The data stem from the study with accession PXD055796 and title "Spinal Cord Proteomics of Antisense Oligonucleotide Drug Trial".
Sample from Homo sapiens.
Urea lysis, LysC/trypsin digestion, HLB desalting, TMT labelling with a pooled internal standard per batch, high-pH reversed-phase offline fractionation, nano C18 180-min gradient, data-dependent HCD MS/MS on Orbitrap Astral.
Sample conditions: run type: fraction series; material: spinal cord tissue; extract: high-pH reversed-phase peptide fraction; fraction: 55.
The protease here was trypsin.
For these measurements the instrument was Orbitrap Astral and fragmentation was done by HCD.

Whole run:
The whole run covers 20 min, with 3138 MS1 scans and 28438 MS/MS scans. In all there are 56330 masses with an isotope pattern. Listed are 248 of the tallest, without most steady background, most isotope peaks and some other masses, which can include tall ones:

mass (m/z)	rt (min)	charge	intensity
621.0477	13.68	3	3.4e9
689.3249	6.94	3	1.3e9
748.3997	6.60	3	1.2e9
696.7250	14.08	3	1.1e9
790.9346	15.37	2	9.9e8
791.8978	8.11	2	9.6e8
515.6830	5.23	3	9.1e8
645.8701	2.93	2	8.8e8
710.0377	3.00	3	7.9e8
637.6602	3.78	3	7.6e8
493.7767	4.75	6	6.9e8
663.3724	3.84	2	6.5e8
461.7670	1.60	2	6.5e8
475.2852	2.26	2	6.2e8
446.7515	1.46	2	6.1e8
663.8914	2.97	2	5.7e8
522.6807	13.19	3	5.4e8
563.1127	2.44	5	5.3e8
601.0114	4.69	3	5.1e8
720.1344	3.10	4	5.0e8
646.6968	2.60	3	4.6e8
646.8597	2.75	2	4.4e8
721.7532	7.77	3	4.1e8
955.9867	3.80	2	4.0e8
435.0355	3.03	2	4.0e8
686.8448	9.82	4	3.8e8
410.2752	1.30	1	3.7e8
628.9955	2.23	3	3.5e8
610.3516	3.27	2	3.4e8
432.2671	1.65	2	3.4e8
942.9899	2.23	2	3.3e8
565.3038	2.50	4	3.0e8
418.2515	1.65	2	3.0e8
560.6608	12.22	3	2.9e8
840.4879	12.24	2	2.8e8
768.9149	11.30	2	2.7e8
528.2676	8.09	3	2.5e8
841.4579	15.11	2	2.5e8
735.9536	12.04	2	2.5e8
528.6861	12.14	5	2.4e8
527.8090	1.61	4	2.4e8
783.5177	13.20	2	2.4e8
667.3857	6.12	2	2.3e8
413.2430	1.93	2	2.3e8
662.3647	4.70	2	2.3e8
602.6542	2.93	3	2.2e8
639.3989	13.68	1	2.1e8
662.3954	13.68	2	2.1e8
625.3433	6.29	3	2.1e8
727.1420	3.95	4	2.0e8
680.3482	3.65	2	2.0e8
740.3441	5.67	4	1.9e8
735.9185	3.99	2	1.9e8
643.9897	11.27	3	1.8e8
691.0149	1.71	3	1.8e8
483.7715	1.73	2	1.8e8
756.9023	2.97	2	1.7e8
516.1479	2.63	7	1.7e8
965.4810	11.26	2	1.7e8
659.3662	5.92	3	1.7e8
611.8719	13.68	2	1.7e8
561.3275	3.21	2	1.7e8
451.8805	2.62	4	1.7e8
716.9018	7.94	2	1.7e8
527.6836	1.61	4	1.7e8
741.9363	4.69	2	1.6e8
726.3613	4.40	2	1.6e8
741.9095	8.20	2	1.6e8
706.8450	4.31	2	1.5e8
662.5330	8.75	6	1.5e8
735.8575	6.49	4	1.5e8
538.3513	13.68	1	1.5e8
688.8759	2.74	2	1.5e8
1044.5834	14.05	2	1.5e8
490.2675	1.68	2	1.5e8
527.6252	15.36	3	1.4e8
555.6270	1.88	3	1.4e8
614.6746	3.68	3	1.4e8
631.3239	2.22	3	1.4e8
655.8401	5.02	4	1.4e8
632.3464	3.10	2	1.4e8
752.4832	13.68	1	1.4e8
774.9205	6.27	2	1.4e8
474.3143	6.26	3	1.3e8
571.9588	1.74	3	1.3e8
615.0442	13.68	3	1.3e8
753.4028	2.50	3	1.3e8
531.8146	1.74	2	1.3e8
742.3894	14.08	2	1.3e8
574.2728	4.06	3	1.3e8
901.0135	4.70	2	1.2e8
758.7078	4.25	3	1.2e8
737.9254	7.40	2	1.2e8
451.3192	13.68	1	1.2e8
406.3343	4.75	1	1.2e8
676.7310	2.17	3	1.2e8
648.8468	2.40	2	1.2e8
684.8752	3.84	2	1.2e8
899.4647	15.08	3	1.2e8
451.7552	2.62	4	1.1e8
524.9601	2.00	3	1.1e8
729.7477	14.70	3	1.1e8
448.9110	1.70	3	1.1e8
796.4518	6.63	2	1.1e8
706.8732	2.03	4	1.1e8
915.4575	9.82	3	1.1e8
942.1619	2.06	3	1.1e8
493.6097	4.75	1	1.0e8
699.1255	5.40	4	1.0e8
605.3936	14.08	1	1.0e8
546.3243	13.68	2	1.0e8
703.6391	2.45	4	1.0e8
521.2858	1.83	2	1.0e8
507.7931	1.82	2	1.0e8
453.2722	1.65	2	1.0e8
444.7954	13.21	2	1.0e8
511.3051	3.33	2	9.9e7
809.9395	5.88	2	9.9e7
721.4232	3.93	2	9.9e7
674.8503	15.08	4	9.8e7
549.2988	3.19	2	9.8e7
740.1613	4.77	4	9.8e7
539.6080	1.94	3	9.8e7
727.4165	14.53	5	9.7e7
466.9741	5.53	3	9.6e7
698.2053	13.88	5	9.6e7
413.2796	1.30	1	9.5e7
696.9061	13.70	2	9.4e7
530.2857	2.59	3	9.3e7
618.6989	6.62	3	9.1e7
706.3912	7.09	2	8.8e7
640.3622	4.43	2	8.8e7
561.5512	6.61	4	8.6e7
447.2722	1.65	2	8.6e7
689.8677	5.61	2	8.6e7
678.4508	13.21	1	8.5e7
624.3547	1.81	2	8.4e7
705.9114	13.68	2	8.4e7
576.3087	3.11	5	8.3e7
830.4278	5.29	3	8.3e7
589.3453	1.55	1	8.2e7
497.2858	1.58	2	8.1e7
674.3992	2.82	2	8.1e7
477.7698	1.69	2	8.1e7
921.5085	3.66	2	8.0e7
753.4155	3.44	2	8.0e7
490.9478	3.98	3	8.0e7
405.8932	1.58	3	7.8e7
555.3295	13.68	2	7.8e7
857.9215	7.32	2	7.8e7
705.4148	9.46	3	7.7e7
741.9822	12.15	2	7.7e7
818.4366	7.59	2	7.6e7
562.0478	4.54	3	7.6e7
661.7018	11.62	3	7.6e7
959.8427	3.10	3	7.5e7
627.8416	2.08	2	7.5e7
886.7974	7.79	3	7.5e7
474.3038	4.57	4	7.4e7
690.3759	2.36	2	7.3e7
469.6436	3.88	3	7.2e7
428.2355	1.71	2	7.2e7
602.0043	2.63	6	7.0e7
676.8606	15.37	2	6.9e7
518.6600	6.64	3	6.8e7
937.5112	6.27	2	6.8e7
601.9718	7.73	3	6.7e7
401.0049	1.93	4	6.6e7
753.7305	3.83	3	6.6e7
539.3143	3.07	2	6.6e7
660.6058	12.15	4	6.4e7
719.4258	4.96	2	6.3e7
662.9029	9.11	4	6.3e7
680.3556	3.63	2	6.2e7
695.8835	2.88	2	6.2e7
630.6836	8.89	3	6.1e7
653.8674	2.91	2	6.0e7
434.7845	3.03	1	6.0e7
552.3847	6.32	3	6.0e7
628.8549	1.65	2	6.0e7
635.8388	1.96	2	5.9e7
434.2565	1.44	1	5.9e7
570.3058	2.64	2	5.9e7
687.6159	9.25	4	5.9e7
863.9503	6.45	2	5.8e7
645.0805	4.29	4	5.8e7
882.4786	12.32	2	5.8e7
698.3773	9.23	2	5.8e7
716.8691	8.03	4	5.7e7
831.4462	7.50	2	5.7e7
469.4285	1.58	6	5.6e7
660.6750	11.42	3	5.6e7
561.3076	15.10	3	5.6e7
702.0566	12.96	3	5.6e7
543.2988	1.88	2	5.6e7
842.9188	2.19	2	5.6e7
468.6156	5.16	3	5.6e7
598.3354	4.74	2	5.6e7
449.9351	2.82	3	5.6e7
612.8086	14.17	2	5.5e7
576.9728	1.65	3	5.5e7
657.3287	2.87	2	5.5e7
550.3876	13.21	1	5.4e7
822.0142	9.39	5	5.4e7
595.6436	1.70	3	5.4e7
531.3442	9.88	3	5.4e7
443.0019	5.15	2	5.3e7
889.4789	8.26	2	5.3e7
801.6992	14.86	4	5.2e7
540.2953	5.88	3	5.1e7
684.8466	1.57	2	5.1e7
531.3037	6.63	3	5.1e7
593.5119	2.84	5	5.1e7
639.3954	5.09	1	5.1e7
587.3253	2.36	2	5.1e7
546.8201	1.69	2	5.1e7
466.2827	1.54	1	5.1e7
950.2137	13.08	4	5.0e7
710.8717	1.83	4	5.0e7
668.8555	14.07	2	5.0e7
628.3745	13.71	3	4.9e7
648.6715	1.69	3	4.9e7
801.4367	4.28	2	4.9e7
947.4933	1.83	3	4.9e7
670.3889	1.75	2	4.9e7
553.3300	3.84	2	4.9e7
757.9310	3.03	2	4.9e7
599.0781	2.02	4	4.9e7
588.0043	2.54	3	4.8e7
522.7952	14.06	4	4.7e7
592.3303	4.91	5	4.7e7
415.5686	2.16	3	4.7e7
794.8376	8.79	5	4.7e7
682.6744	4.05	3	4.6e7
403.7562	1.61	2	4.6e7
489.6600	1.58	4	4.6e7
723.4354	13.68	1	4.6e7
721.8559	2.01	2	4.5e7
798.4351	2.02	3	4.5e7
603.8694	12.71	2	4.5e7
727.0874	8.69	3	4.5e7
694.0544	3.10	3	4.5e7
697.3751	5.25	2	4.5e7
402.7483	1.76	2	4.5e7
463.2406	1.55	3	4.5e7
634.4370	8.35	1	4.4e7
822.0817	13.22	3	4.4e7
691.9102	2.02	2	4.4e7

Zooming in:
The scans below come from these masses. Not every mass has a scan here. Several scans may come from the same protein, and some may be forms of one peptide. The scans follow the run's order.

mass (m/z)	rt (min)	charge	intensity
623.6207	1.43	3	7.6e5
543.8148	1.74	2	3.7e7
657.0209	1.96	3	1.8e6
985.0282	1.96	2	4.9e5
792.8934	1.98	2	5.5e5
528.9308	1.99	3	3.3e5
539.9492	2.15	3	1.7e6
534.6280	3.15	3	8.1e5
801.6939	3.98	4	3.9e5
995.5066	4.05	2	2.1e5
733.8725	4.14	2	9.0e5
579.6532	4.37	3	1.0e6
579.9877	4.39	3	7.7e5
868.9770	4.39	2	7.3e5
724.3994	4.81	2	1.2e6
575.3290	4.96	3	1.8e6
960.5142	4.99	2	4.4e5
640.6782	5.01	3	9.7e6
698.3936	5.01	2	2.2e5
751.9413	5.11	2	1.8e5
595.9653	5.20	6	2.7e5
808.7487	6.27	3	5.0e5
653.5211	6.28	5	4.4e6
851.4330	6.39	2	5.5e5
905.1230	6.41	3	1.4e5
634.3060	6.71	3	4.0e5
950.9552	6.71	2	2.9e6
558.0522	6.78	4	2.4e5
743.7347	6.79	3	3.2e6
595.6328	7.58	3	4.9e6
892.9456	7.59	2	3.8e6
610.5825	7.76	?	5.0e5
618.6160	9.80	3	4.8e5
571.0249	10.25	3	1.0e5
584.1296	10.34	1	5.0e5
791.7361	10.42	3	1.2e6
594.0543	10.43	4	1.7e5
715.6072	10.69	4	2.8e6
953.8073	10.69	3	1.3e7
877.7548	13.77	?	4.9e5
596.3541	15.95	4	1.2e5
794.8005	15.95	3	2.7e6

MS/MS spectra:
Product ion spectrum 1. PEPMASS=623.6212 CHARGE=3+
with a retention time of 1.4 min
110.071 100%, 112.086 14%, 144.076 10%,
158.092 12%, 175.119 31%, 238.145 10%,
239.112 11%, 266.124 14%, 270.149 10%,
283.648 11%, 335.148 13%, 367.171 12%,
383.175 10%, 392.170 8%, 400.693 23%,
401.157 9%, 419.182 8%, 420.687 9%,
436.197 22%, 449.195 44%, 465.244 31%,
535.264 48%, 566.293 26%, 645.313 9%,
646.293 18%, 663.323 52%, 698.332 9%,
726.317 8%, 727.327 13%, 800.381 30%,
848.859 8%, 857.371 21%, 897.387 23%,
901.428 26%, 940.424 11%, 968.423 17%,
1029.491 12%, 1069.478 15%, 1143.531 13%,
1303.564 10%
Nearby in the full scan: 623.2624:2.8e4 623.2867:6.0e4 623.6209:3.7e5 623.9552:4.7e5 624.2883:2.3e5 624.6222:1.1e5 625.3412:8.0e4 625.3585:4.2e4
Ranked matches: {"[TMTpro]-C[Carbamidomethyl]TC[Carbamidomethyl]NGATHQVTC[Carbamidomethyl]R": "confident"}
Explained peaks:
ion	m/z
y1	175.119
y2	335.148
y3	436.197
y4	535.264
y5	663.323
y6	800.381
y6 2+	400.693
y7	901.428
y9	1029.491
y10	1143.531
y11	1303.564
b1	465.244
b2	566.293
b3	726.317
b5	897.387
b6	968.423
b7	1069.478
y1-NH3	158.092
y5-H2O	645.313
y5-NH3	646.293
a3	698.332
a6	940.424
internal TH	239.112
internal HQ	266.124
internal THQ	367.171
imm H	110.071
imm R-NH3	112.086

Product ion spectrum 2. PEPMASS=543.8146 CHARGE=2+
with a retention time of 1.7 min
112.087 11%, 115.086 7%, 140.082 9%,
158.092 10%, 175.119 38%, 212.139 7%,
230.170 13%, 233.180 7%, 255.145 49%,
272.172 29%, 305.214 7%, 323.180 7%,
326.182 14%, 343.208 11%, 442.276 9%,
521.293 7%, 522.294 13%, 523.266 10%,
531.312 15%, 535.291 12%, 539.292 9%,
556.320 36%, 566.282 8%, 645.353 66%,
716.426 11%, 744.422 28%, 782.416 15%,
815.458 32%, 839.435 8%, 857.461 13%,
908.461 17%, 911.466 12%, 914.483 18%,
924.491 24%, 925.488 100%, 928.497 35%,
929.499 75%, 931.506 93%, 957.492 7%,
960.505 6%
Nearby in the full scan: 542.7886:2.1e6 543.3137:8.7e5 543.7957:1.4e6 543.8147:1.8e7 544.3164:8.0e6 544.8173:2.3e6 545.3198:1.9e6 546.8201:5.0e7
Ranked matches: {"[TMTpro]-PENVAPR": "confident"}
Explained peaks:
ion	m/z
y1	175.119
y2	272.172
y3	343.208
y4	442.276
y5	556.320
b2	531.312
b3	645.353
b4	744.422
b5	815.458
y1-NH3	158.092
y2-NH3	255.145
y3-NH3	326.182
y5-NH3	539.292
a4	716.426
imm R-NH3	112.087
intact tag	305.214

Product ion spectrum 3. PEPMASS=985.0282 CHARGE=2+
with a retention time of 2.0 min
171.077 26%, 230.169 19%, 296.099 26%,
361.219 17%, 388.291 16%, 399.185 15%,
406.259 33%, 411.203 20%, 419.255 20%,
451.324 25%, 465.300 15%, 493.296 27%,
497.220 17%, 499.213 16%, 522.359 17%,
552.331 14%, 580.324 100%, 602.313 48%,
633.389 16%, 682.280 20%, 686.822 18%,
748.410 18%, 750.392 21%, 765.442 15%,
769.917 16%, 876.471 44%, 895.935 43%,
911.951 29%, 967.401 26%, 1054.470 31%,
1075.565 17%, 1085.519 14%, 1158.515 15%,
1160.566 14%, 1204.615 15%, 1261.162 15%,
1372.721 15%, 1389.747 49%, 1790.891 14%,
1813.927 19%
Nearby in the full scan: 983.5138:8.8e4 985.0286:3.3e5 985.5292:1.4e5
Ranked matches: {"[TMTpro]-TSSPAQQAENEAK[TMTpro]": "confident"}
Explained peaks:
ion	m/z
y1	451.324
y2	522.359
y4	765.442
y10	1389.747
b1	406.259
b2	493.296
b3	580.324
b5	748.410
b6	876.471
b8	1075.565
b9	1204.615
y3-H2O	633.389
y8-H2O 2+	602.313
y10-NH3	1372.721
a2	465.300
a3	552.331

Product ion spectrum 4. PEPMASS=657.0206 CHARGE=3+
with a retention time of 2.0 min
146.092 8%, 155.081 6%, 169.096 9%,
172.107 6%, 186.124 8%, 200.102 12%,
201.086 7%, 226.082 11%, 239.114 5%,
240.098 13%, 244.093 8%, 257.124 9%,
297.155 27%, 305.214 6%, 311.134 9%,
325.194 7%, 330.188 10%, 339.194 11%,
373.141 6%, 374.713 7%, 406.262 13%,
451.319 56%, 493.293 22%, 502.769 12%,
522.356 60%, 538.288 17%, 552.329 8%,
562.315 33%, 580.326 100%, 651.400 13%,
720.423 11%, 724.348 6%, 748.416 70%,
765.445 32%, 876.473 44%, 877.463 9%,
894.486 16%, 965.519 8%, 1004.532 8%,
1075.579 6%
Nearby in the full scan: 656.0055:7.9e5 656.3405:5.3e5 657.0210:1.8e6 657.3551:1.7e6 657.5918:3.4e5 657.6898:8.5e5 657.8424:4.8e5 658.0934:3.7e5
Same neutral mass as scan 3, in a different charge state and at about the same time. Recurring here: that scan's b2, b3, b5, b6, b8, y1, y2 and y4.
Ranked matches: {"[TMTpro]-TSSPAQQAENEAK[TMTpro]": "confident"}
Explained peaks:
ion	m/z
y1	451.319
y2	522.356
y3	651.400
y4	765.445
y5	894.486
y6	965.519
b1	406.262
b2	493.293
b3	580.326
b5	748.416
b6	876.473
b7	1004.532
b8	1075.579
y4-NH3 2+	374.713
y5-NH3	877.463
y7-H2O 2+	538.288
b3-H2O	562.315
a3	552.329
a5	720.423
internal PA	169.096
internal AQ-CO	172.107
internal AQ	200.102
internal AE	201.086
internal EN-H2O	226.082
internal EN	244.093
internal QQ	257.124
internal PAQ	297.155
intact tag	305.214

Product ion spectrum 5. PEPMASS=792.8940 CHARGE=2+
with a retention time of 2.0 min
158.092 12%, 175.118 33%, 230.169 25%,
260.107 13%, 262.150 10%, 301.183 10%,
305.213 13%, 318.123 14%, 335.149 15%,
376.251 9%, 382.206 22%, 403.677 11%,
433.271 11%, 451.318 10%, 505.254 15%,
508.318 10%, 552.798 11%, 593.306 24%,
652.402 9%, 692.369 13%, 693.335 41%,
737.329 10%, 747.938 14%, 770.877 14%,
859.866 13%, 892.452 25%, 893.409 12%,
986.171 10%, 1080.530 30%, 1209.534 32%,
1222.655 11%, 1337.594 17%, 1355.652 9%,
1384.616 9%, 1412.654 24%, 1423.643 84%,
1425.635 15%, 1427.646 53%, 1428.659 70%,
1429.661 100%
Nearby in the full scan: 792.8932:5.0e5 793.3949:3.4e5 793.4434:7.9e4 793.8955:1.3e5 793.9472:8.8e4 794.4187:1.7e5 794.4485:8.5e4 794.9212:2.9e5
Ranked matches: {"[TMTpro]-AGC[Carbamidomethyl]VAESTAVC[Carbamidomethyl]R": "confident"}
Explained peaks:
ion	m/z
y1	175.118
y2	335.149
y4	505.254
y6	693.335
y8	893.409
y11	1209.534
b1	376.251
b2	433.271
b3	593.306
b4	692.369
b6	892.452
b8	1080.530
y1-NH3	158.092
y2-NH3	318.123
intact tag	305.213

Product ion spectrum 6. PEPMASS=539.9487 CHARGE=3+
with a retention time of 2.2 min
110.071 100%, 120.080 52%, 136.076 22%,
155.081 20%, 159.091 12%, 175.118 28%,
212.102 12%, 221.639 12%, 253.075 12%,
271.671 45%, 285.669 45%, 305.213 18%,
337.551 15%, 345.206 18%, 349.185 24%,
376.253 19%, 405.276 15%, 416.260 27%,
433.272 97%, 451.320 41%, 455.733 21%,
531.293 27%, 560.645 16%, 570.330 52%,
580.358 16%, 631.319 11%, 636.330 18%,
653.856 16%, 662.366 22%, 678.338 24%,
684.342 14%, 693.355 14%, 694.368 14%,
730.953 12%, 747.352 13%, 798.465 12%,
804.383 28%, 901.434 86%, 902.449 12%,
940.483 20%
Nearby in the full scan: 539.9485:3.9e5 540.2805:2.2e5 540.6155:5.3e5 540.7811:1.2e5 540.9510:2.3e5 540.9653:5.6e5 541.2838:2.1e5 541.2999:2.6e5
Ranked matches: {"[TMTpro]-QHFPGTDDQLR": "confident"}
Explained peaks:
ion	m/z
y1	175.118
y3	416.260
y7	804.383
y8	901.434
b1	433.272
b2	570.330
b2 2+	285.669
a1	405.276
internal PG	155.081
imm H	110.071
imm F	120.080
intact tag	305.213

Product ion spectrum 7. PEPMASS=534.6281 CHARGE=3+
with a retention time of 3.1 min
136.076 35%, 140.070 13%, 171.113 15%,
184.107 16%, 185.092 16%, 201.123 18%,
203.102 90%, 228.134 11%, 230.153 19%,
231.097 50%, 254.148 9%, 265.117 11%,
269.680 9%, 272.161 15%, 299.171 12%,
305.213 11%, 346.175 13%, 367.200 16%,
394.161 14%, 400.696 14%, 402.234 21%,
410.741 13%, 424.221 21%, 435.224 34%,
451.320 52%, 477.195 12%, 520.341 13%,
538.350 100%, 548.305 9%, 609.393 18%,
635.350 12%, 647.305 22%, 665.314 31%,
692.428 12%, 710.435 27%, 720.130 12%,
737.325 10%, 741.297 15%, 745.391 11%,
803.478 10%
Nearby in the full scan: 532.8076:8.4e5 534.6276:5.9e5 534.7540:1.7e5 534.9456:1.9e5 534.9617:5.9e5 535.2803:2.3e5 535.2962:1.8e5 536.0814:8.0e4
Ranked matches: {"TEYTVAVQTASK[TMTpro]": "confident"}
Explained peaks:
ion	m/z
y1	451.320
y2	538.350
y2 2+	269.680
y3	609.393
y4	710.435
b2	231.097
b3	394.161
b6	665.314
y2-H2O	520.341
y4-H2O	692.428
y5-H2O 2+	410.741
b4-H2O	477.195
b6-H2O	647.305
a2	203.102
internal VA	171.113
internal TV	201.123
internal VQ	228.134
internal TVA-H2O	254.148
internal YT	265.117
internal TVA	272.161
internal AVQ	299.171
internal YTVA	435.224
imm Y	136.076
intact tag	305.213

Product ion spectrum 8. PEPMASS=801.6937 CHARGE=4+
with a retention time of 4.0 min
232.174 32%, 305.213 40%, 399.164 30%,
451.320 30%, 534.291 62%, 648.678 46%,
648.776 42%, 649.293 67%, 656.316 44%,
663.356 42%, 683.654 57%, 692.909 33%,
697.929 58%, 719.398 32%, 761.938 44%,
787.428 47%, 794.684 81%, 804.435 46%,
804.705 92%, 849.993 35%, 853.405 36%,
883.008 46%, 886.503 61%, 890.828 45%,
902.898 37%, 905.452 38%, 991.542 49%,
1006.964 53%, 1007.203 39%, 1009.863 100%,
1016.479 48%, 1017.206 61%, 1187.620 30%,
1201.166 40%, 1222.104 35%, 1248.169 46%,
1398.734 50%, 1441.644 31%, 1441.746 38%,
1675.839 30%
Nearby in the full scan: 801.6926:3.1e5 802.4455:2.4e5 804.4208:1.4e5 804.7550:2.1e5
Ranked matches: {"[TMTpro]-NDDDQK[TMTpro]IEQDGIK[TMTpro]PEDK[TMTpro]": "probable"}
Explained peaks:
ion	m/z
y1	451.320
y7 2+	697.929
y15 3+	890.828
b2	534.291
b7 2+	719.398
b10 2+	905.452
intact tag	305.213

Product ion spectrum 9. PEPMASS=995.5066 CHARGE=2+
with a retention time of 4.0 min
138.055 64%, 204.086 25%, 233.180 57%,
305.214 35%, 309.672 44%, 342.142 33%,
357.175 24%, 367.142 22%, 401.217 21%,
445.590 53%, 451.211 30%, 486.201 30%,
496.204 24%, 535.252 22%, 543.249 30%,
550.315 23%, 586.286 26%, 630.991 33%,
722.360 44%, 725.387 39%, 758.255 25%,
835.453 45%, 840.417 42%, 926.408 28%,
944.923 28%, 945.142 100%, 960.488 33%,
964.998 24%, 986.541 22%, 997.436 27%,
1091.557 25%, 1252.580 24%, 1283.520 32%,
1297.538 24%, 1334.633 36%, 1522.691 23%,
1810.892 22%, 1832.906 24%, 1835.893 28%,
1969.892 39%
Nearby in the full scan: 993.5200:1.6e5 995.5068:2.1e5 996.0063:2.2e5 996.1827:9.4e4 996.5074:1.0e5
Ranked matches: {"[TMTpro]-SSENLSLDDC[Carbamidomethyl]NK[TMTpro]": "probable"}
Explained peaks:
ion	m/z
y3	725.387
y4	840.417
b4	722.360
b5	835.453
b11-NH3	1522.691
intact tag	305.214

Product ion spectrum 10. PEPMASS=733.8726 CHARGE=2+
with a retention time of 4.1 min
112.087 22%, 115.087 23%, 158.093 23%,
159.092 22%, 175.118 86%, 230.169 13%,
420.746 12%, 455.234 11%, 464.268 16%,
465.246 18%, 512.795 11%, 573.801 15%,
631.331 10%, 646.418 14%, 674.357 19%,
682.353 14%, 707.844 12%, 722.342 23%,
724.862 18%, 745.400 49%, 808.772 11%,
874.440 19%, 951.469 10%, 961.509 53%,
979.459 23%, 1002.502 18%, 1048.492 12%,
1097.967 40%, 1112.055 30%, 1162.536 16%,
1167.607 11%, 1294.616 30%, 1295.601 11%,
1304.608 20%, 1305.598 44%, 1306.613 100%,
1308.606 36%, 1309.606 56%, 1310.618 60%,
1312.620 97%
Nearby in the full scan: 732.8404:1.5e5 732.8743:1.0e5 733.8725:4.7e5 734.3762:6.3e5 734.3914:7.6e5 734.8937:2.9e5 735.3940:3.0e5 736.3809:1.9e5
Ranked matches: {"[TMTpro]-C[Carbamidomethyl]QEAWALER": "confident"}
Explained peaks:
ion	m/z
y1	175.118
y5	674.357
y6	745.400
y7	874.440
y8	1002.502
b1	465.246
b3	722.342
b5	979.459
y1-NH3	158.093
a5	951.469
p-H2O 2+	724.862
imm R-NH3	112.087
imm W	159.092

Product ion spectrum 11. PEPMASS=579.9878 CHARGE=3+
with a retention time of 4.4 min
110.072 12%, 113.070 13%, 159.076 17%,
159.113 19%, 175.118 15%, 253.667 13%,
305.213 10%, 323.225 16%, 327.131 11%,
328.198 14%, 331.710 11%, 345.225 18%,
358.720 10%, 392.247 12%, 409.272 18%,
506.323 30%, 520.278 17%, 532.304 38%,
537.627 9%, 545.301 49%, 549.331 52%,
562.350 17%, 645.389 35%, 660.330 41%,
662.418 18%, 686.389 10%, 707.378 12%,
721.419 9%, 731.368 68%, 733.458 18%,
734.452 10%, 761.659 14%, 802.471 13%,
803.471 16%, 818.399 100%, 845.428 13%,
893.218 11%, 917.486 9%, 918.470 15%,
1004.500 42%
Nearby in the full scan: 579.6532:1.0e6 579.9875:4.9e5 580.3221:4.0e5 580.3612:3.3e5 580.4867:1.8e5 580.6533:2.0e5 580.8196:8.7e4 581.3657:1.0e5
Ranked matches: {"[TMTpro]-SRLASVSADAEVAR with an M+2 precursor": "probable"}
Explained peaks:
ion	m/z
y1	175.118
y3	345.225
y5	545.301
y6	660.330
y7	731.368
y8	818.399
y10	1004.500
b1	392.247
y3-NH3	328.198
b5-NH3	802.471
internal AS	159.076
intact tag	305.213
b5-NH3 M+1	803.471

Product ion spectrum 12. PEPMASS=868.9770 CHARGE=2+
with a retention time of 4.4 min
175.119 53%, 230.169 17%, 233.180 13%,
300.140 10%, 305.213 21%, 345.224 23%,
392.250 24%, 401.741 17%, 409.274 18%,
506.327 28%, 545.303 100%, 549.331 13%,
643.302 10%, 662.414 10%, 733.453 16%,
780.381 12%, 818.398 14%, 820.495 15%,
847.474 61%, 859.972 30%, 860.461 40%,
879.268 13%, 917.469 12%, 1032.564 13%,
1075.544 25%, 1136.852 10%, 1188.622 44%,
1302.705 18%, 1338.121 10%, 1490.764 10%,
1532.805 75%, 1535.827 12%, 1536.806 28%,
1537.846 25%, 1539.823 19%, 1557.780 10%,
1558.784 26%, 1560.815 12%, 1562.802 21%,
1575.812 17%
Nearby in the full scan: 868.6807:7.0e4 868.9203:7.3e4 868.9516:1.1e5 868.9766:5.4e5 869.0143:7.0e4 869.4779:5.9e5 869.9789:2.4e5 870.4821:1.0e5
Ranked matches: {"[TMTpro]-SR[Deamidated]LASVSADAEVAR": "probable"}
Explained peaks:
ion	m/z
y1	175.119
y3	345.224
y5	545.303
y8	818.398
y9	917.469
y11	1075.544
y12	1188.622
b1	392.250
b2	549.331
b3	662.414
b4	733.453
y6-NH3	643.302
p-H2O 2+	859.972
p-NH3 2+	860.461
intact tag	305.213

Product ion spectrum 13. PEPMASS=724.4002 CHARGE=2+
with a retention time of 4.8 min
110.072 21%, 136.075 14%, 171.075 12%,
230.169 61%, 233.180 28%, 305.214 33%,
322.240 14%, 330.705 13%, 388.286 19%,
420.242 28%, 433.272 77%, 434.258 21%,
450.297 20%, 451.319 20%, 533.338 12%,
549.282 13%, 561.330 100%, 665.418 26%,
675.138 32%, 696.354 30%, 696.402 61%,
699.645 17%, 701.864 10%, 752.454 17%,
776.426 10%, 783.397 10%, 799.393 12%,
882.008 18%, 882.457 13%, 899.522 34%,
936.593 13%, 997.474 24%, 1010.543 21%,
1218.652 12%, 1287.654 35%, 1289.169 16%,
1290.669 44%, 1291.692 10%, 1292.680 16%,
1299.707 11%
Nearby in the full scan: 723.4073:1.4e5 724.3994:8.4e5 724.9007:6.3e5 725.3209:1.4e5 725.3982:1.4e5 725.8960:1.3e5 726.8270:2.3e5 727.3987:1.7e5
Ranked matches: {"[TMTpro]-DEFSVDK[TMTpro]": "confident"}
Explained peaks:
ion	m/z
y1	451.319
y3	665.418
y4	752.454
y5	899.522
b1	420.242
b2	549.282
b3	696.354
b4	783.397
b5	882.457
b6	997.474
y6-H2O	1010.543
intact tag	305.214

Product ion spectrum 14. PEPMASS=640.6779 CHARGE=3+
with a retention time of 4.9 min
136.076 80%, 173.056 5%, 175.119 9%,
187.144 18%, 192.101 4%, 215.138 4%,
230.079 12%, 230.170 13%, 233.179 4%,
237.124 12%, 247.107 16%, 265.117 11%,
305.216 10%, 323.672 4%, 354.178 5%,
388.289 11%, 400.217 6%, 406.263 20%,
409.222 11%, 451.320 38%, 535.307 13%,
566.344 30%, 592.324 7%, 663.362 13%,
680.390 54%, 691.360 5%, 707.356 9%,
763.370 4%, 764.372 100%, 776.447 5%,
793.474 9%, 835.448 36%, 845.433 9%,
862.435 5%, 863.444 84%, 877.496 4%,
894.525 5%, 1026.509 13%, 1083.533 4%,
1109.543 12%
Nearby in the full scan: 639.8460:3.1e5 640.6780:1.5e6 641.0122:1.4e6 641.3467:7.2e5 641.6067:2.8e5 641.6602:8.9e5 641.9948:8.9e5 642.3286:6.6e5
Ranked matches: {"[TMTpro]-TEGDGVYTLNDK[TMTpro]": "confident"}
Explained peaks:
ion	m/z
y1	451.320
y2	566.344
y3	680.390
y4	793.474
y5	894.525
b1	406.263
b2	535.307
b3	592.324
b4	707.356
b5	764.372
b6	863.444
b7	1026.509
y3-NH3	663.362
y4-NH3	776.447
y5-NH3	877.496
b6-H2O	845.433
b8-H2O	1109.543
a6	835.448
internal GD	173.056
internal TL-CO	187.144
internal TL	215.138
internal ND	230.079
internal YT-CO	237.124
internal YT-H2O	247.107
internal YT	265.117
imm Y	136.076
intact tag	305.216

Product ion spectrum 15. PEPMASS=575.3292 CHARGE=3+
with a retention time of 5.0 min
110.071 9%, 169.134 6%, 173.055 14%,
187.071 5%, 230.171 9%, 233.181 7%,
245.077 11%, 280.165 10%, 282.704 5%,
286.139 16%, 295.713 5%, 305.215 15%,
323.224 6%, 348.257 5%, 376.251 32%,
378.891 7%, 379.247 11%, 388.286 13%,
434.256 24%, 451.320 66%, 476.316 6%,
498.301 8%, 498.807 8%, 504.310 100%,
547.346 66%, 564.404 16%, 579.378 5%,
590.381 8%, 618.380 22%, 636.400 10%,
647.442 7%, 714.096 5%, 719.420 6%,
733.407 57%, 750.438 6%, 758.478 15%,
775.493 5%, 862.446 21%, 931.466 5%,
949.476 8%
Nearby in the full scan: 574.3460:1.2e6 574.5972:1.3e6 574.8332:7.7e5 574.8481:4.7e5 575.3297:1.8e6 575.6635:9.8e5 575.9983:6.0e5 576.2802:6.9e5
Ranked matches: {"[TMTpro]-ELADESQT[Dehydrated]LK[TMTpro]": "probable"}
Explained peaks:
ion	m/z
y1	451.320
y2	564.404
y2 2+	282.704
y3	647.442
y4	775.493
b1	434.256
b2	547.346
b3	618.380
b4	733.407
b5	862.446
b6	949.476
y4-NH3	758.478
y4-H2O 2+	379.247
b6-H2O	931.466
a3	590.381
internal AD	187.071
internal DE	245.077
intact tag	305.215

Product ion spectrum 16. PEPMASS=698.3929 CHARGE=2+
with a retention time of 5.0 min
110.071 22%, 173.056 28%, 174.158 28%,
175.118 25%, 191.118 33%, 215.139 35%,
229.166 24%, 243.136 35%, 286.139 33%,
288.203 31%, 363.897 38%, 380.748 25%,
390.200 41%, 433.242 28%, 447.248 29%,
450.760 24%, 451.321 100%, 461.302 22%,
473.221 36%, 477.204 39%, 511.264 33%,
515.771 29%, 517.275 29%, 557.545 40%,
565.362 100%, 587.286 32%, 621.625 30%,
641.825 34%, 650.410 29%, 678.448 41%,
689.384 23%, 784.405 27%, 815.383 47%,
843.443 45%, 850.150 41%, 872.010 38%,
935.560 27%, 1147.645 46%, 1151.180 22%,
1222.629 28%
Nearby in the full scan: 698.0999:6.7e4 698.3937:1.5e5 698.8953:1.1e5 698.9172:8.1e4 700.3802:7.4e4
Ranked matches: {"IEFAEQINK[TMTpro]": "confident"}
Explained peaks:
ion	m/z
y1	451.321
y2	565.362
y3	678.448
y5	935.560
b2	243.136
b3	390.200
a2	215.139
p-H2O 2+	689.384

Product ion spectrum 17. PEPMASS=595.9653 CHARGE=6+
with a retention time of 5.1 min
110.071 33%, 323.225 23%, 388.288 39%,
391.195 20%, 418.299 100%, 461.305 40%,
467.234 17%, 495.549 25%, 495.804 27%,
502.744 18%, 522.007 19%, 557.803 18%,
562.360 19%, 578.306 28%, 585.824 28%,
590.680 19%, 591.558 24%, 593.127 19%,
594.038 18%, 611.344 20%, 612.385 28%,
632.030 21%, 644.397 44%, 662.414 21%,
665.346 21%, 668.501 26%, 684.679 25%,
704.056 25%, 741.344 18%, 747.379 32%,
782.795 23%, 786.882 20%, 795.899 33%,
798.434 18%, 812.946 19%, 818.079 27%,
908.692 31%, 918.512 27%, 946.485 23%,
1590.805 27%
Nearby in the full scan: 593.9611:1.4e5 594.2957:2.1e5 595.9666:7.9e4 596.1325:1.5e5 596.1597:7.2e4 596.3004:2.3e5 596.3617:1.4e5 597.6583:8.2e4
Ranked matches: {"[TMTpro]-LPEC[Carbamidomethyl]EADDGC[Carbamidomethyl]PK[TMTpro]PPEIAHGYVEHSVR": "possible"}
Explained peaks:
ion	m/z
y8	946.485
y13 2+	747.379
y14	1590.805
y14 2+	795.899
y19 3+	818.079
b1	418.299
b3	644.397
p-NH3 6+	593.127
imm H	110.071

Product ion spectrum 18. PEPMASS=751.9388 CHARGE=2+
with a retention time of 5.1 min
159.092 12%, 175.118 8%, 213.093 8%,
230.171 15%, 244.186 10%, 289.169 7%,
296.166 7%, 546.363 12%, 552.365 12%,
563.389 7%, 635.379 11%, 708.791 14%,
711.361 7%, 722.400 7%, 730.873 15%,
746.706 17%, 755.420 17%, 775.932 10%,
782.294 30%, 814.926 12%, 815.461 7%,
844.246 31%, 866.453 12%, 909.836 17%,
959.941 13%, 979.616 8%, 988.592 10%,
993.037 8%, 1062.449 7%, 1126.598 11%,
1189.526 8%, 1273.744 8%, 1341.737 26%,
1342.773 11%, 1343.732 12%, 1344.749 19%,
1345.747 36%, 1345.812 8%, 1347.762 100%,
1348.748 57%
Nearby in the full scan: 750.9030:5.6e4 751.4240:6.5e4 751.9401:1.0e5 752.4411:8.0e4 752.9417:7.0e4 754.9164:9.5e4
Ranked matches: no confident match

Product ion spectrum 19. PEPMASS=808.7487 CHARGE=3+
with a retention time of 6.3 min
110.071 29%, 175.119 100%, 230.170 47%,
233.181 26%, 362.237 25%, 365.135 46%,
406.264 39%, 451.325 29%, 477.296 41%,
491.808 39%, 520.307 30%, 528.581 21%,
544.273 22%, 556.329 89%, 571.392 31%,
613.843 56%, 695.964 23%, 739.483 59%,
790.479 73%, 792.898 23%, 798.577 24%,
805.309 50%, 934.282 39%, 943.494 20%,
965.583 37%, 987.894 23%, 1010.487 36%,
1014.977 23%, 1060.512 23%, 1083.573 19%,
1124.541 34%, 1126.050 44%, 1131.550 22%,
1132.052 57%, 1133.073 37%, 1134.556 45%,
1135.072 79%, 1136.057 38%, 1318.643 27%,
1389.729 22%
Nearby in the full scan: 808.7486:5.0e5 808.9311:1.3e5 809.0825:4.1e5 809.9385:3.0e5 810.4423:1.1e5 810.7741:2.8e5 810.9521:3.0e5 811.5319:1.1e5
Ranked matches: {"[TMTpro]-TAFSENEDDESRPAVALIR": "confident"}
Explained peaks:
ion	m/z
y1	175.119
y5	571.392
y7	739.483
y9 2+	491.808
y10 2+	556.329
y11 2+	613.843
y14 2+	792.898
b1	406.264
b2	477.296
y9-NH3	965.583
b17-NH3 2+	1060.512

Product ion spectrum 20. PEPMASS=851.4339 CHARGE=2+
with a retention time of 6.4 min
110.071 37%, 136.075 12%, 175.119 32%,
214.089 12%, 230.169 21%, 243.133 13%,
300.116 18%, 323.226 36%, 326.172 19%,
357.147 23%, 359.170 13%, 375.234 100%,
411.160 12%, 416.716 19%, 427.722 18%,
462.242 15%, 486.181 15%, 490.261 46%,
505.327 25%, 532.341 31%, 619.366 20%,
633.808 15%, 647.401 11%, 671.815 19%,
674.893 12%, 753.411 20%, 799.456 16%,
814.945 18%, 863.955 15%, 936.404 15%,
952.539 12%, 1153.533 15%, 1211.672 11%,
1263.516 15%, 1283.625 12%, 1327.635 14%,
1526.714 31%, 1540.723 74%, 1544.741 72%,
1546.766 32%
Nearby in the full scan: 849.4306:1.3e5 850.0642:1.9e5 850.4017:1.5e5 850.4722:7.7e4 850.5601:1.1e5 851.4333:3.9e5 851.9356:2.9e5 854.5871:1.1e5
Ranked matches: {"[TMTpro]-GGLSFETTDDSLR": "confident"}
Explained peaks:
ion	m/z
y1	175.119
y3	375.234
y4	490.261
y11	1283.625
b3	532.341
b4	619.366
b10	1327.635

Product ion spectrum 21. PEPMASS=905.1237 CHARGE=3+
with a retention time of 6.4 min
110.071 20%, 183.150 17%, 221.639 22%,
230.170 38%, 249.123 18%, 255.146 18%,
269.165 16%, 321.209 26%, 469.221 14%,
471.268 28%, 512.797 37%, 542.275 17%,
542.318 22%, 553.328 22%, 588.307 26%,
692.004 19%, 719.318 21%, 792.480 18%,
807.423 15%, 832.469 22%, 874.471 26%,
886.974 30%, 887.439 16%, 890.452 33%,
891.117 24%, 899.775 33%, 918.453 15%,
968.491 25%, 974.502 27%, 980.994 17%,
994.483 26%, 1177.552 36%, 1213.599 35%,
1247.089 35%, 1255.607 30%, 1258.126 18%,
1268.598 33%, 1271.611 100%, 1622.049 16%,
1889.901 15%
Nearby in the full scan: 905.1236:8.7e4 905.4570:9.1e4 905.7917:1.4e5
Ranked matches: {"[TMTpro]-FEEPAPLSYDSRPRYEQ[Deamidated]APR": "possible", "[TMTpro]-FEEPAPLSYDSRPRYEQAPR with an M+1 precursor": "unlikely"}
The extra dalton could be deamidation or an isotope peak.
Explained peaks for the leading candidate:
ion	m/z
y15 2+	918.453
b4	807.423
y2-NH3	255.146
y16-NH3	1889.901
b17-NH3 2+	1177.552
a2	553.328

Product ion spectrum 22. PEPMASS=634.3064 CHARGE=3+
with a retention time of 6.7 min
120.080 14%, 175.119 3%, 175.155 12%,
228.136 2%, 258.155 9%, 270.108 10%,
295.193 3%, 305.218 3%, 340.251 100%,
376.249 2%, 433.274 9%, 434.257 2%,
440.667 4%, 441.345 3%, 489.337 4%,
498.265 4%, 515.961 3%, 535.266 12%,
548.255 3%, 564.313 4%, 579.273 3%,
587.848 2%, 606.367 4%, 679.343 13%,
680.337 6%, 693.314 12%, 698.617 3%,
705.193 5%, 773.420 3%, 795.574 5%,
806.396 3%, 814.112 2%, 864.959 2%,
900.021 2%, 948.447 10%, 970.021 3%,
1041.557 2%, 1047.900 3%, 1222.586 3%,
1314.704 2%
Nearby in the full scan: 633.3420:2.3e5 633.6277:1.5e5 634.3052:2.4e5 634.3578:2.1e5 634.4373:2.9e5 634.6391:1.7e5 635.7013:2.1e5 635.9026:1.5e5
Ranked matches: {"[TMTpro]-QMDPGDFINSSETR": "confident"}
Explained peaks:
ion	m/z
y1	175.119
y5	579.273
y6	693.314
y7	806.396
y11	1222.586
b1	433.274
b2	564.313
b3	679.343
b6	948.447
y2-H2O	258.155
internal DPG	270.108
imm F	120.080

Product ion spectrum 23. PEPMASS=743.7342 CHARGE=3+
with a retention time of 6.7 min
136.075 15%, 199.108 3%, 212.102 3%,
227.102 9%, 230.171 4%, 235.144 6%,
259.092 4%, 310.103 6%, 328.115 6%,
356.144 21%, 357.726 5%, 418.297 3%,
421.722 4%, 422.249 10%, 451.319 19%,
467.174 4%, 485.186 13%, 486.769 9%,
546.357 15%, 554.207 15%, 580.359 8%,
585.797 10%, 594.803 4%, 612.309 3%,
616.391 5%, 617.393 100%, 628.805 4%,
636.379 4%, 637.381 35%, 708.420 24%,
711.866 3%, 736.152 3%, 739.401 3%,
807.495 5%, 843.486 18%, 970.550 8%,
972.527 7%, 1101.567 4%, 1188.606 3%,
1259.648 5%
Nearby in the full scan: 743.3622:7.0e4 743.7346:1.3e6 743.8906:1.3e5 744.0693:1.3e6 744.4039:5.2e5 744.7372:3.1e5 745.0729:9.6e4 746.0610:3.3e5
Ranked matches: {"[TMTpro]-LGAAPEEESAYVAGEK[TMTpro]": "confident"}
Explained peaks:
ion	m/z
y1	451.319
y2	580.359
y3	637.381
y4	708.420
y5	807.495
y6	970.550
b1	418.297
b3	546.357
b4	617.393
b6	843.486
b7	972.527
b8	1101.567
b9	1188.606
b10	1259.648
internal PE-CO	199.108
internal PE	227.102
internal EE	259.092
internal PEE	356.144
internal PEEE	485.186
imm Y	136.075

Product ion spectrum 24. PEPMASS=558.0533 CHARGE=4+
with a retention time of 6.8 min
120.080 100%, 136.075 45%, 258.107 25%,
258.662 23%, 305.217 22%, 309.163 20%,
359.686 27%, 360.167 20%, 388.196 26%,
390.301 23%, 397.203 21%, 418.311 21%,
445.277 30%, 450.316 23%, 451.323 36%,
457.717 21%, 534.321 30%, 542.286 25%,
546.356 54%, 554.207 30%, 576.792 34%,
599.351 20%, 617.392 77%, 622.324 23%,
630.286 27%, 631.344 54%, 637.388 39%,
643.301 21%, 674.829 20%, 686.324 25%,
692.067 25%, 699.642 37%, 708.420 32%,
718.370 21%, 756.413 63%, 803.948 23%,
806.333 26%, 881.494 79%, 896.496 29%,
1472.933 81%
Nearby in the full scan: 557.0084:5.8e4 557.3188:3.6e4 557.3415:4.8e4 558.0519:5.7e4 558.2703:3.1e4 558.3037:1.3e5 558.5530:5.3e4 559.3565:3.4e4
Same neutral mass as scan 23, at another charge and at about the same time. Recurring here: that scan's b3, b4, y1, y3 and y4.
Ranked matches: {"[TMTpro]-LGAAPEEESAYVAGEK[TMTpro]": "probable"}
Explained peaks:
ion	m/z
y1	451.323
y3	637.388
y4	708.420
b3	546.356
b4	617.392
a1	390.301
internal AGE	258.107
imm Y	136.075

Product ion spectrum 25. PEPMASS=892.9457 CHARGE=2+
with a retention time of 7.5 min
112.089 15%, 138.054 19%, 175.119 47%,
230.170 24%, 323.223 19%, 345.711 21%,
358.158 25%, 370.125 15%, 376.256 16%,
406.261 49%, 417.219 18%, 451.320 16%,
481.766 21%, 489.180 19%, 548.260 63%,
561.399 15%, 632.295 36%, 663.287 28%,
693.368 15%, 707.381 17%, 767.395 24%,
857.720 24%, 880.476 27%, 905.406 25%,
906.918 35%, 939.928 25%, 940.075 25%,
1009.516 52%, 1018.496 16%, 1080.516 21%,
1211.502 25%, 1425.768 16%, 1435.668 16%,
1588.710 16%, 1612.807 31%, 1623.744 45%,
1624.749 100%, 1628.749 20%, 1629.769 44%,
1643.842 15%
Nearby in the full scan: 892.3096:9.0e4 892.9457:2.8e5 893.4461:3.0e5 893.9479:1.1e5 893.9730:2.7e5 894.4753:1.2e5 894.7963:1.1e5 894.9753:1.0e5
Ranked matches: {"[TMTpro]-TMTELEIDMNQR": "confident"}
Explained peaks:
ion	m/z
y1	175.119
y3	417.219
y4	548.260
y5	663.287
y7	905.406
y8	1018.496
b1	406.261
b4	767.395
b5	880.476
b6	1009.516
internal EID	358.158

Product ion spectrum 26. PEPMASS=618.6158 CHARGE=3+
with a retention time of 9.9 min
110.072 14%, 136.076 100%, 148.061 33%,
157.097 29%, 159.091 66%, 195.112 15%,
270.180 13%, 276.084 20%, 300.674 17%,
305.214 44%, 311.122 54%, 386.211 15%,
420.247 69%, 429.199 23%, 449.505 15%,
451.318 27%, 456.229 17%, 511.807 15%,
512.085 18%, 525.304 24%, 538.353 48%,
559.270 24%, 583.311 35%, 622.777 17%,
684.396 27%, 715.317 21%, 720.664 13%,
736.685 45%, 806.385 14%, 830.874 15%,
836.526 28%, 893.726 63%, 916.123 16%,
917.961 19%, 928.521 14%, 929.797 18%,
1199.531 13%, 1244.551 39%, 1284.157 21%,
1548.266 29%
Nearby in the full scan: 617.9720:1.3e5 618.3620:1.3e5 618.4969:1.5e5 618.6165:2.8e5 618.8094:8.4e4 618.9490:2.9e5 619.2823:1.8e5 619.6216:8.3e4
Ranked matches: {"[TMTpro]-DYTSC[Carbamidomethyl]AQNWIYE": "likely"}
Explained peaks:
ion	m/z
y1	148.061
y2	311.122
b1	420.247
b2	583.311
b8	1244.551
imm Y	136.076
imm W	159.091
intact tag	305.214

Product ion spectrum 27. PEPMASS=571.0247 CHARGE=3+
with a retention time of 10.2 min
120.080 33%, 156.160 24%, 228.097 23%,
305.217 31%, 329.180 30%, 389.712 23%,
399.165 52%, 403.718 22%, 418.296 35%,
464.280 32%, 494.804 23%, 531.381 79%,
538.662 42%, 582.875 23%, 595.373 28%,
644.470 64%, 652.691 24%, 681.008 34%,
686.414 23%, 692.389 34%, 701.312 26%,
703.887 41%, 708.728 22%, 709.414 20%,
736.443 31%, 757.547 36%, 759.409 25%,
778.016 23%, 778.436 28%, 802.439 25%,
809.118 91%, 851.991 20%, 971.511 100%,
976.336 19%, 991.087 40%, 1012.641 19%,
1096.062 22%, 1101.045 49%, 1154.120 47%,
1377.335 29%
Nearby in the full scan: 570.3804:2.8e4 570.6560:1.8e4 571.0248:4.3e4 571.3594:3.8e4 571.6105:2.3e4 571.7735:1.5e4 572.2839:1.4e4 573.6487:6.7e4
Ranked matches: {"[TMTpro]-LLLLGTSNSGK[TMTpro]": "confident"}
Explained peaks:
ion	m/z
y3	595.373
y4	709.414
b1	418.296
b2	531.381
b3	644.470
b4	757.547
y4-NH3	692.389
y5-H2O	778.436

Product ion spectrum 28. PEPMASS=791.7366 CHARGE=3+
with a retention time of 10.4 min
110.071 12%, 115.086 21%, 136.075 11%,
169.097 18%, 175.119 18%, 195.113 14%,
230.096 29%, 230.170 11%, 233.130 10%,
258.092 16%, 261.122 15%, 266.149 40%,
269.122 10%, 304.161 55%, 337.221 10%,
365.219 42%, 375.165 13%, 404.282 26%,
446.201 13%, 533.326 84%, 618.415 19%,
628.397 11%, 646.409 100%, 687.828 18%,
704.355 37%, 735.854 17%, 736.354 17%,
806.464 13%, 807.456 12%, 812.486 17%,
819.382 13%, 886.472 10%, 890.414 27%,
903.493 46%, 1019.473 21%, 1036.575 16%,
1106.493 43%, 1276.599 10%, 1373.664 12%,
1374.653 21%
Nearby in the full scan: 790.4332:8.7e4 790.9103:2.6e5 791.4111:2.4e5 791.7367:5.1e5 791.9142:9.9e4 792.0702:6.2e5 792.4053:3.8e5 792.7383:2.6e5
Ranked matches: {"[TMTpro]-VEIPC[Carbamidomethyl]PPAVSEADLATDER": "confident"}
Explained peaks:
ion	m/z
y1	175.119
y2	304.161
y6	704.355
y7	819.382
y8	890.414
y9	1019.473
y10	1106.493
y12	1276.599
y13	1373.664
y14 2+	735.854
b1	404.282
b2	533.326
b3	646.409
b5	903.493
b3-H2O	628.397
a3	618.415
internal PA	169.097
internal PP	195.113
internal PC[Carbamidomethyl]-CO	230.096
internal PC[Carbamidomethyl]	258.092
internal PPA	266.149
internal PPAV	365.219
y14 2+ M+1	736.354

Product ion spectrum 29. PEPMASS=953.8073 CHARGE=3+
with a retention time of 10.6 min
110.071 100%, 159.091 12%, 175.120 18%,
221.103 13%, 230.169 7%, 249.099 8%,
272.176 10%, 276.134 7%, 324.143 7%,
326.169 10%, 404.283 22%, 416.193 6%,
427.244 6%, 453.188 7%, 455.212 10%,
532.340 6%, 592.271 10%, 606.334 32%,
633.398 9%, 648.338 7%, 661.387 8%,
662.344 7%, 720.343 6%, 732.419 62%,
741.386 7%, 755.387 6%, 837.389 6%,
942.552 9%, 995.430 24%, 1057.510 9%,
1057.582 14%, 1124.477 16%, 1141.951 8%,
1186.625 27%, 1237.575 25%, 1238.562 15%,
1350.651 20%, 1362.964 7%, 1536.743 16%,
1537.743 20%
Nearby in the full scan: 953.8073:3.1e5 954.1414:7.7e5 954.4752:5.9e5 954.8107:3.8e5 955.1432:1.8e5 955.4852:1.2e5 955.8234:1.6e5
Ranked matches: {"[TMTpro]-VQEAPIDEHWIIEC[Carbamidomethyl]NDGVFQR": "confident"}
Explained peaks:
ion	m/z
y1	175.120
y5	606.334
y8	995.430
y9	1124.477
y10	1237.575
y11	1350.651
y12	1536.743
y13 2+	837.389
b1	404.283
b2	532.340
b3	661.387
b4	732.419
b6	942.552
b7	1057.582
b8	1186.625
b9 2+	662.344
b10 2+	755.387
a3	633.398
internal FQ	276.134
internal HW	324.143
internal PID	326.169
internal EHW	453.188
internal PIDE	455.212
internal PIDEH	592.271
imm H	110.071
imm W	159.091
y12 M+1	1537.743

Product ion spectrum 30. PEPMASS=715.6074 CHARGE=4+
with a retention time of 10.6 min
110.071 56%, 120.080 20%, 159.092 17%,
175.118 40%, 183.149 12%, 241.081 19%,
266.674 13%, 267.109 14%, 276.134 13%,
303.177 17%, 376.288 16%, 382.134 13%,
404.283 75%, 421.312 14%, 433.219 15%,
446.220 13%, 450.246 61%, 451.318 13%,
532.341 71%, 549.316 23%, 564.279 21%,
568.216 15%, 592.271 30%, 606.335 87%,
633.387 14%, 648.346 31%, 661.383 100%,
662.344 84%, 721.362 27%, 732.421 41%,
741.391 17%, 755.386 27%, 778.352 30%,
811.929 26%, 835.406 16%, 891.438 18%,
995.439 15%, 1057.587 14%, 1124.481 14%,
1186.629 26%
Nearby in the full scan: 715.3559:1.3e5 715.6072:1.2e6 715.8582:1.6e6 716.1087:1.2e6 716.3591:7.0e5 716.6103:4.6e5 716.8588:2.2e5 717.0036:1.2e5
Same neutral mass as scan 29, at another charge and at about the same time. Shared peaks include scan 29's b7, b8, b9 2+, b10 2+, y1, y5, y8 and y9.
Ranked matches: {"[TMTpro]-VQEAPIDEHWIIEC[Carbamidomethyl]NDGVFQR": "confident"}
Explained peaks:
ion	m/z
y1	175.118
y2	303.177
y3	450.246
y4	549.316
y5	606.335
y6	721.362
y7	835.406
y8	995.439
y9	1124.481
b1	404.283
b2	532.341
b3	661.383
b4	732.421
b7	1057.587
b8	1186.629
b9 2+	662.344
b10 2+	755.386
b11 2+	811.929
y3-NH3	433.219
a1	376.288
a3	633.387
internal EH	267.109
internal FQ	276.134
internal DEH	382.134
internal DEHW	568.216
internal PIDEH	592.271
internal PIDEHW	778.352
imm H	110.071
imm F	120.080
imm W	159.092

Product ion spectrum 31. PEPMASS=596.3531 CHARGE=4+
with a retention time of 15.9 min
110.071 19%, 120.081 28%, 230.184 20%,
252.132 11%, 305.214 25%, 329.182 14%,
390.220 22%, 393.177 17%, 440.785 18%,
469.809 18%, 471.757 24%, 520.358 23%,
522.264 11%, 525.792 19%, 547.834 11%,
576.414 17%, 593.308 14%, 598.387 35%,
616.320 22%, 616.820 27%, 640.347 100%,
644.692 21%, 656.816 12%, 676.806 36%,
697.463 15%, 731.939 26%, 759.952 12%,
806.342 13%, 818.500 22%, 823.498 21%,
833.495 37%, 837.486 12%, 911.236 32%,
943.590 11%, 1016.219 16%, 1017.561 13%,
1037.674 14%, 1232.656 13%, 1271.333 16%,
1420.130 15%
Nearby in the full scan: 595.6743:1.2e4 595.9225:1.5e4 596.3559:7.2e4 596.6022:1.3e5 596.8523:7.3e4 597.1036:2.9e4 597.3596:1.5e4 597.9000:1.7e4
Ranked matches: {"[TMTpro]-MGFPPGAAQALVLQVFK[TMTpro]": "probable"}
Explained peaks:
ion	m/z
y2	598.387
y3	697.463
y5 2+	469.809
y6	1037.674
y13 2+	823.498
b3	640.347
b10	1232.656
imm F	120.081
intact tag	305.214

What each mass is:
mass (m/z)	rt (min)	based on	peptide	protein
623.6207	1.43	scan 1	[TMTpro]-C[Carbamidomethyl]TC[Carbamidomethyl]NGATHQVTC[Carbamidomethyl]R	FCGBP
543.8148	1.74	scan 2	[TMTpro]-PENVAPR	CCT4
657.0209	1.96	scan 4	[TMTpro]-TSSPAQQAENEAK[TMTpro]	NSFL1C
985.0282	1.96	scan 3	[TMTpro]-TSSPAQQAENEAK[TMTpro]	NSFL1C
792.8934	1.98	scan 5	[TMTpro]-AGC[Carbamidomethyl]VAESTAVC[Carbamidomethyl]R	FCGBP
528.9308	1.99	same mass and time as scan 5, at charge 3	[TMTpro]-AGC[Carbamidomethyl]VAESTAVC[Carbamidomethyl]R	FCGBP
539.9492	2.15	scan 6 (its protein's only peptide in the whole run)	[TMTpro]-QHFPGTDDQLR	CHAT (rests on one peptide)
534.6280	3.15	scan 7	TEYTVAVQTASK[TMTpro]	PHYHIPL
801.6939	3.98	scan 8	[TMTpro]-NDDDQK[TMTpro]IEQDGIK[TMTpro]PEDK[TMTpro]	GAP43
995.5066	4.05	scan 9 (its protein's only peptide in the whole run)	[TMTpro]-SSENLSLDDC[Carbamidomethyl]NK[TMTpro]	MAP7D2 (rests on one peptide)
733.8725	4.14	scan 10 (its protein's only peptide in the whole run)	[TMTpro]-C[Carbamidomethyl]QEAWALER	RIPOR1 (rests on one peptide)
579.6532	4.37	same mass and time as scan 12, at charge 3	[TMTpro]-SR[Deamidated]LASVSADAEVAR	MAP2
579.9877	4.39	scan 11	[TMTpro]-SRLASVSADAEVAR with an M+2 precursor	MAP2
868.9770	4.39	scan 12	[TMTpro]-SR[Deamidated]LASVSADAEVAR	MAP2
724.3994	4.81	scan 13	[TMTpro]-DEFSVDK[TMTpro]	MAP2
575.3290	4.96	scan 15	[TMTpro]-ELADESQT[Dehydrated]LK[TMTpro]	NSFL1C
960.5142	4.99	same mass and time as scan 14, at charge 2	[TMTpro]-TEGDGVYTLNDK[TMTpro]	HP (or a close relative)
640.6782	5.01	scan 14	[TMTpro]-TEGDGVYTLNDK[TMTpro]	HP (or a close relative)
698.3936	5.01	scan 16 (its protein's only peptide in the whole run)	IEFAEQINK[TMTpro]	PNN (rests on one peptide)
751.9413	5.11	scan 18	unassigned	-
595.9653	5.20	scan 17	[TMTpro]-LPEC[Carbamidomethyl]EADDGC[Carbamidomethyl]PK[TMTpro]PPEIAHGYVEHSVR (uncertain)	HP, if the peptide is right
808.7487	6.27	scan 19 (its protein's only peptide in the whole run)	[TMTpro]-TAFSENEDDESRPAVALIR	HECTD1 (rests on one peptide)
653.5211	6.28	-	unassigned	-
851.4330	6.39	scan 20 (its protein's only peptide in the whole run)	[TMTpro]-GGLSFETTDDSLR	HNRNPA3 (or a close relative) (rests on one peptide)
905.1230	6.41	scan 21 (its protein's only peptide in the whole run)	[TMTpro]-FEEPAPLSYDSRPRYEQ[Deamidated]APR (only a guess)	TJP1, if the peptide is right (rests on one peptide)
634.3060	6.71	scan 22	[TMTpro]-QMDPGDFINSSETR	CLASP2
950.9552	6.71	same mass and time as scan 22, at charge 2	[TMTpro]-QMDPGDFINSSETR	CLASP2
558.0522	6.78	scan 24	[TMTpro]-LGAAPEEESAYVAGEK[TMTpro]	NSFL1C
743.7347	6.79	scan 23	[TMTpro]-LGAAPEEESAYVAGEK[TMTpro]	NSFL1C
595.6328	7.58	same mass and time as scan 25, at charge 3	[TMTpro]-TMTELEIDMNQR	USP5
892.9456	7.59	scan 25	[TMTpro]-TMTELEIDMNQR	USP5
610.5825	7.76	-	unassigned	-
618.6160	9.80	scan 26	[TMTpro]-DYTSC[Carbamidomethyl]AQNWIYE (uncertain)	NME1, if the peptide is right
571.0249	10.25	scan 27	[TMTpro]-LLLLGTSNSGK[TMTpro]	GNAZ
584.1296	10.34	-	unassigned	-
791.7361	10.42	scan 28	[TMTpro]-VEIPC[Carbamidomethyl]PPAVSEADLATDER	MAP2
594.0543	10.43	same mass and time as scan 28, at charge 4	[TMTpro]-VEIPC[Carbamidomethyl]PPAVSEADLATDER	MAP2
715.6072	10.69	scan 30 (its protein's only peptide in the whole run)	[TMTpro]-VQEAPIDEHWIIEC[Carbamidomethyl]NDGVFQR	GAMT (rests on one peptide)
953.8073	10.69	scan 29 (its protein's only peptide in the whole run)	[TMTpro]-VQEAPIDEHWIIEC[Carbamidomethyl]NDGVFQR	GAMT (rests on one peptide)
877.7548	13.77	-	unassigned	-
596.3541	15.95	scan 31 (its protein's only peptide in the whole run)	[TMTpro]-MGFPPGAAQALVLQVFK[TMTpro]	NUDCD3 (rests on one peptide)
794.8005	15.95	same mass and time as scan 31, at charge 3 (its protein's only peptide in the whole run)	[TMTpro]-MGFPPGAAQALVLQVFK[TMTpro]	NUDCD3 (rests on one peptide)

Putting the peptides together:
- Scans 1 and 5: 2 peptides of IgGFc-binding protein (FCGBP, Q9Y6R7). These scans cover residues 462-473 and 824-836 of its 5405 residues.
- Scans 3, 4, 15, 23 and 24: 3 peptides of NSFL1 cofactor p47 (NSFL1C, Q9UNZ2). These scans cover residues 157-172, 270-282 and 347-356 of its 370 residues.
- Scans 11, 12, 13 and 28: 3 peptides of Microtubule-associated protein 2 (MAP2, P11137). These scans cover residues 817-830, 927-933 and 1171-1189 of its 1827 residues.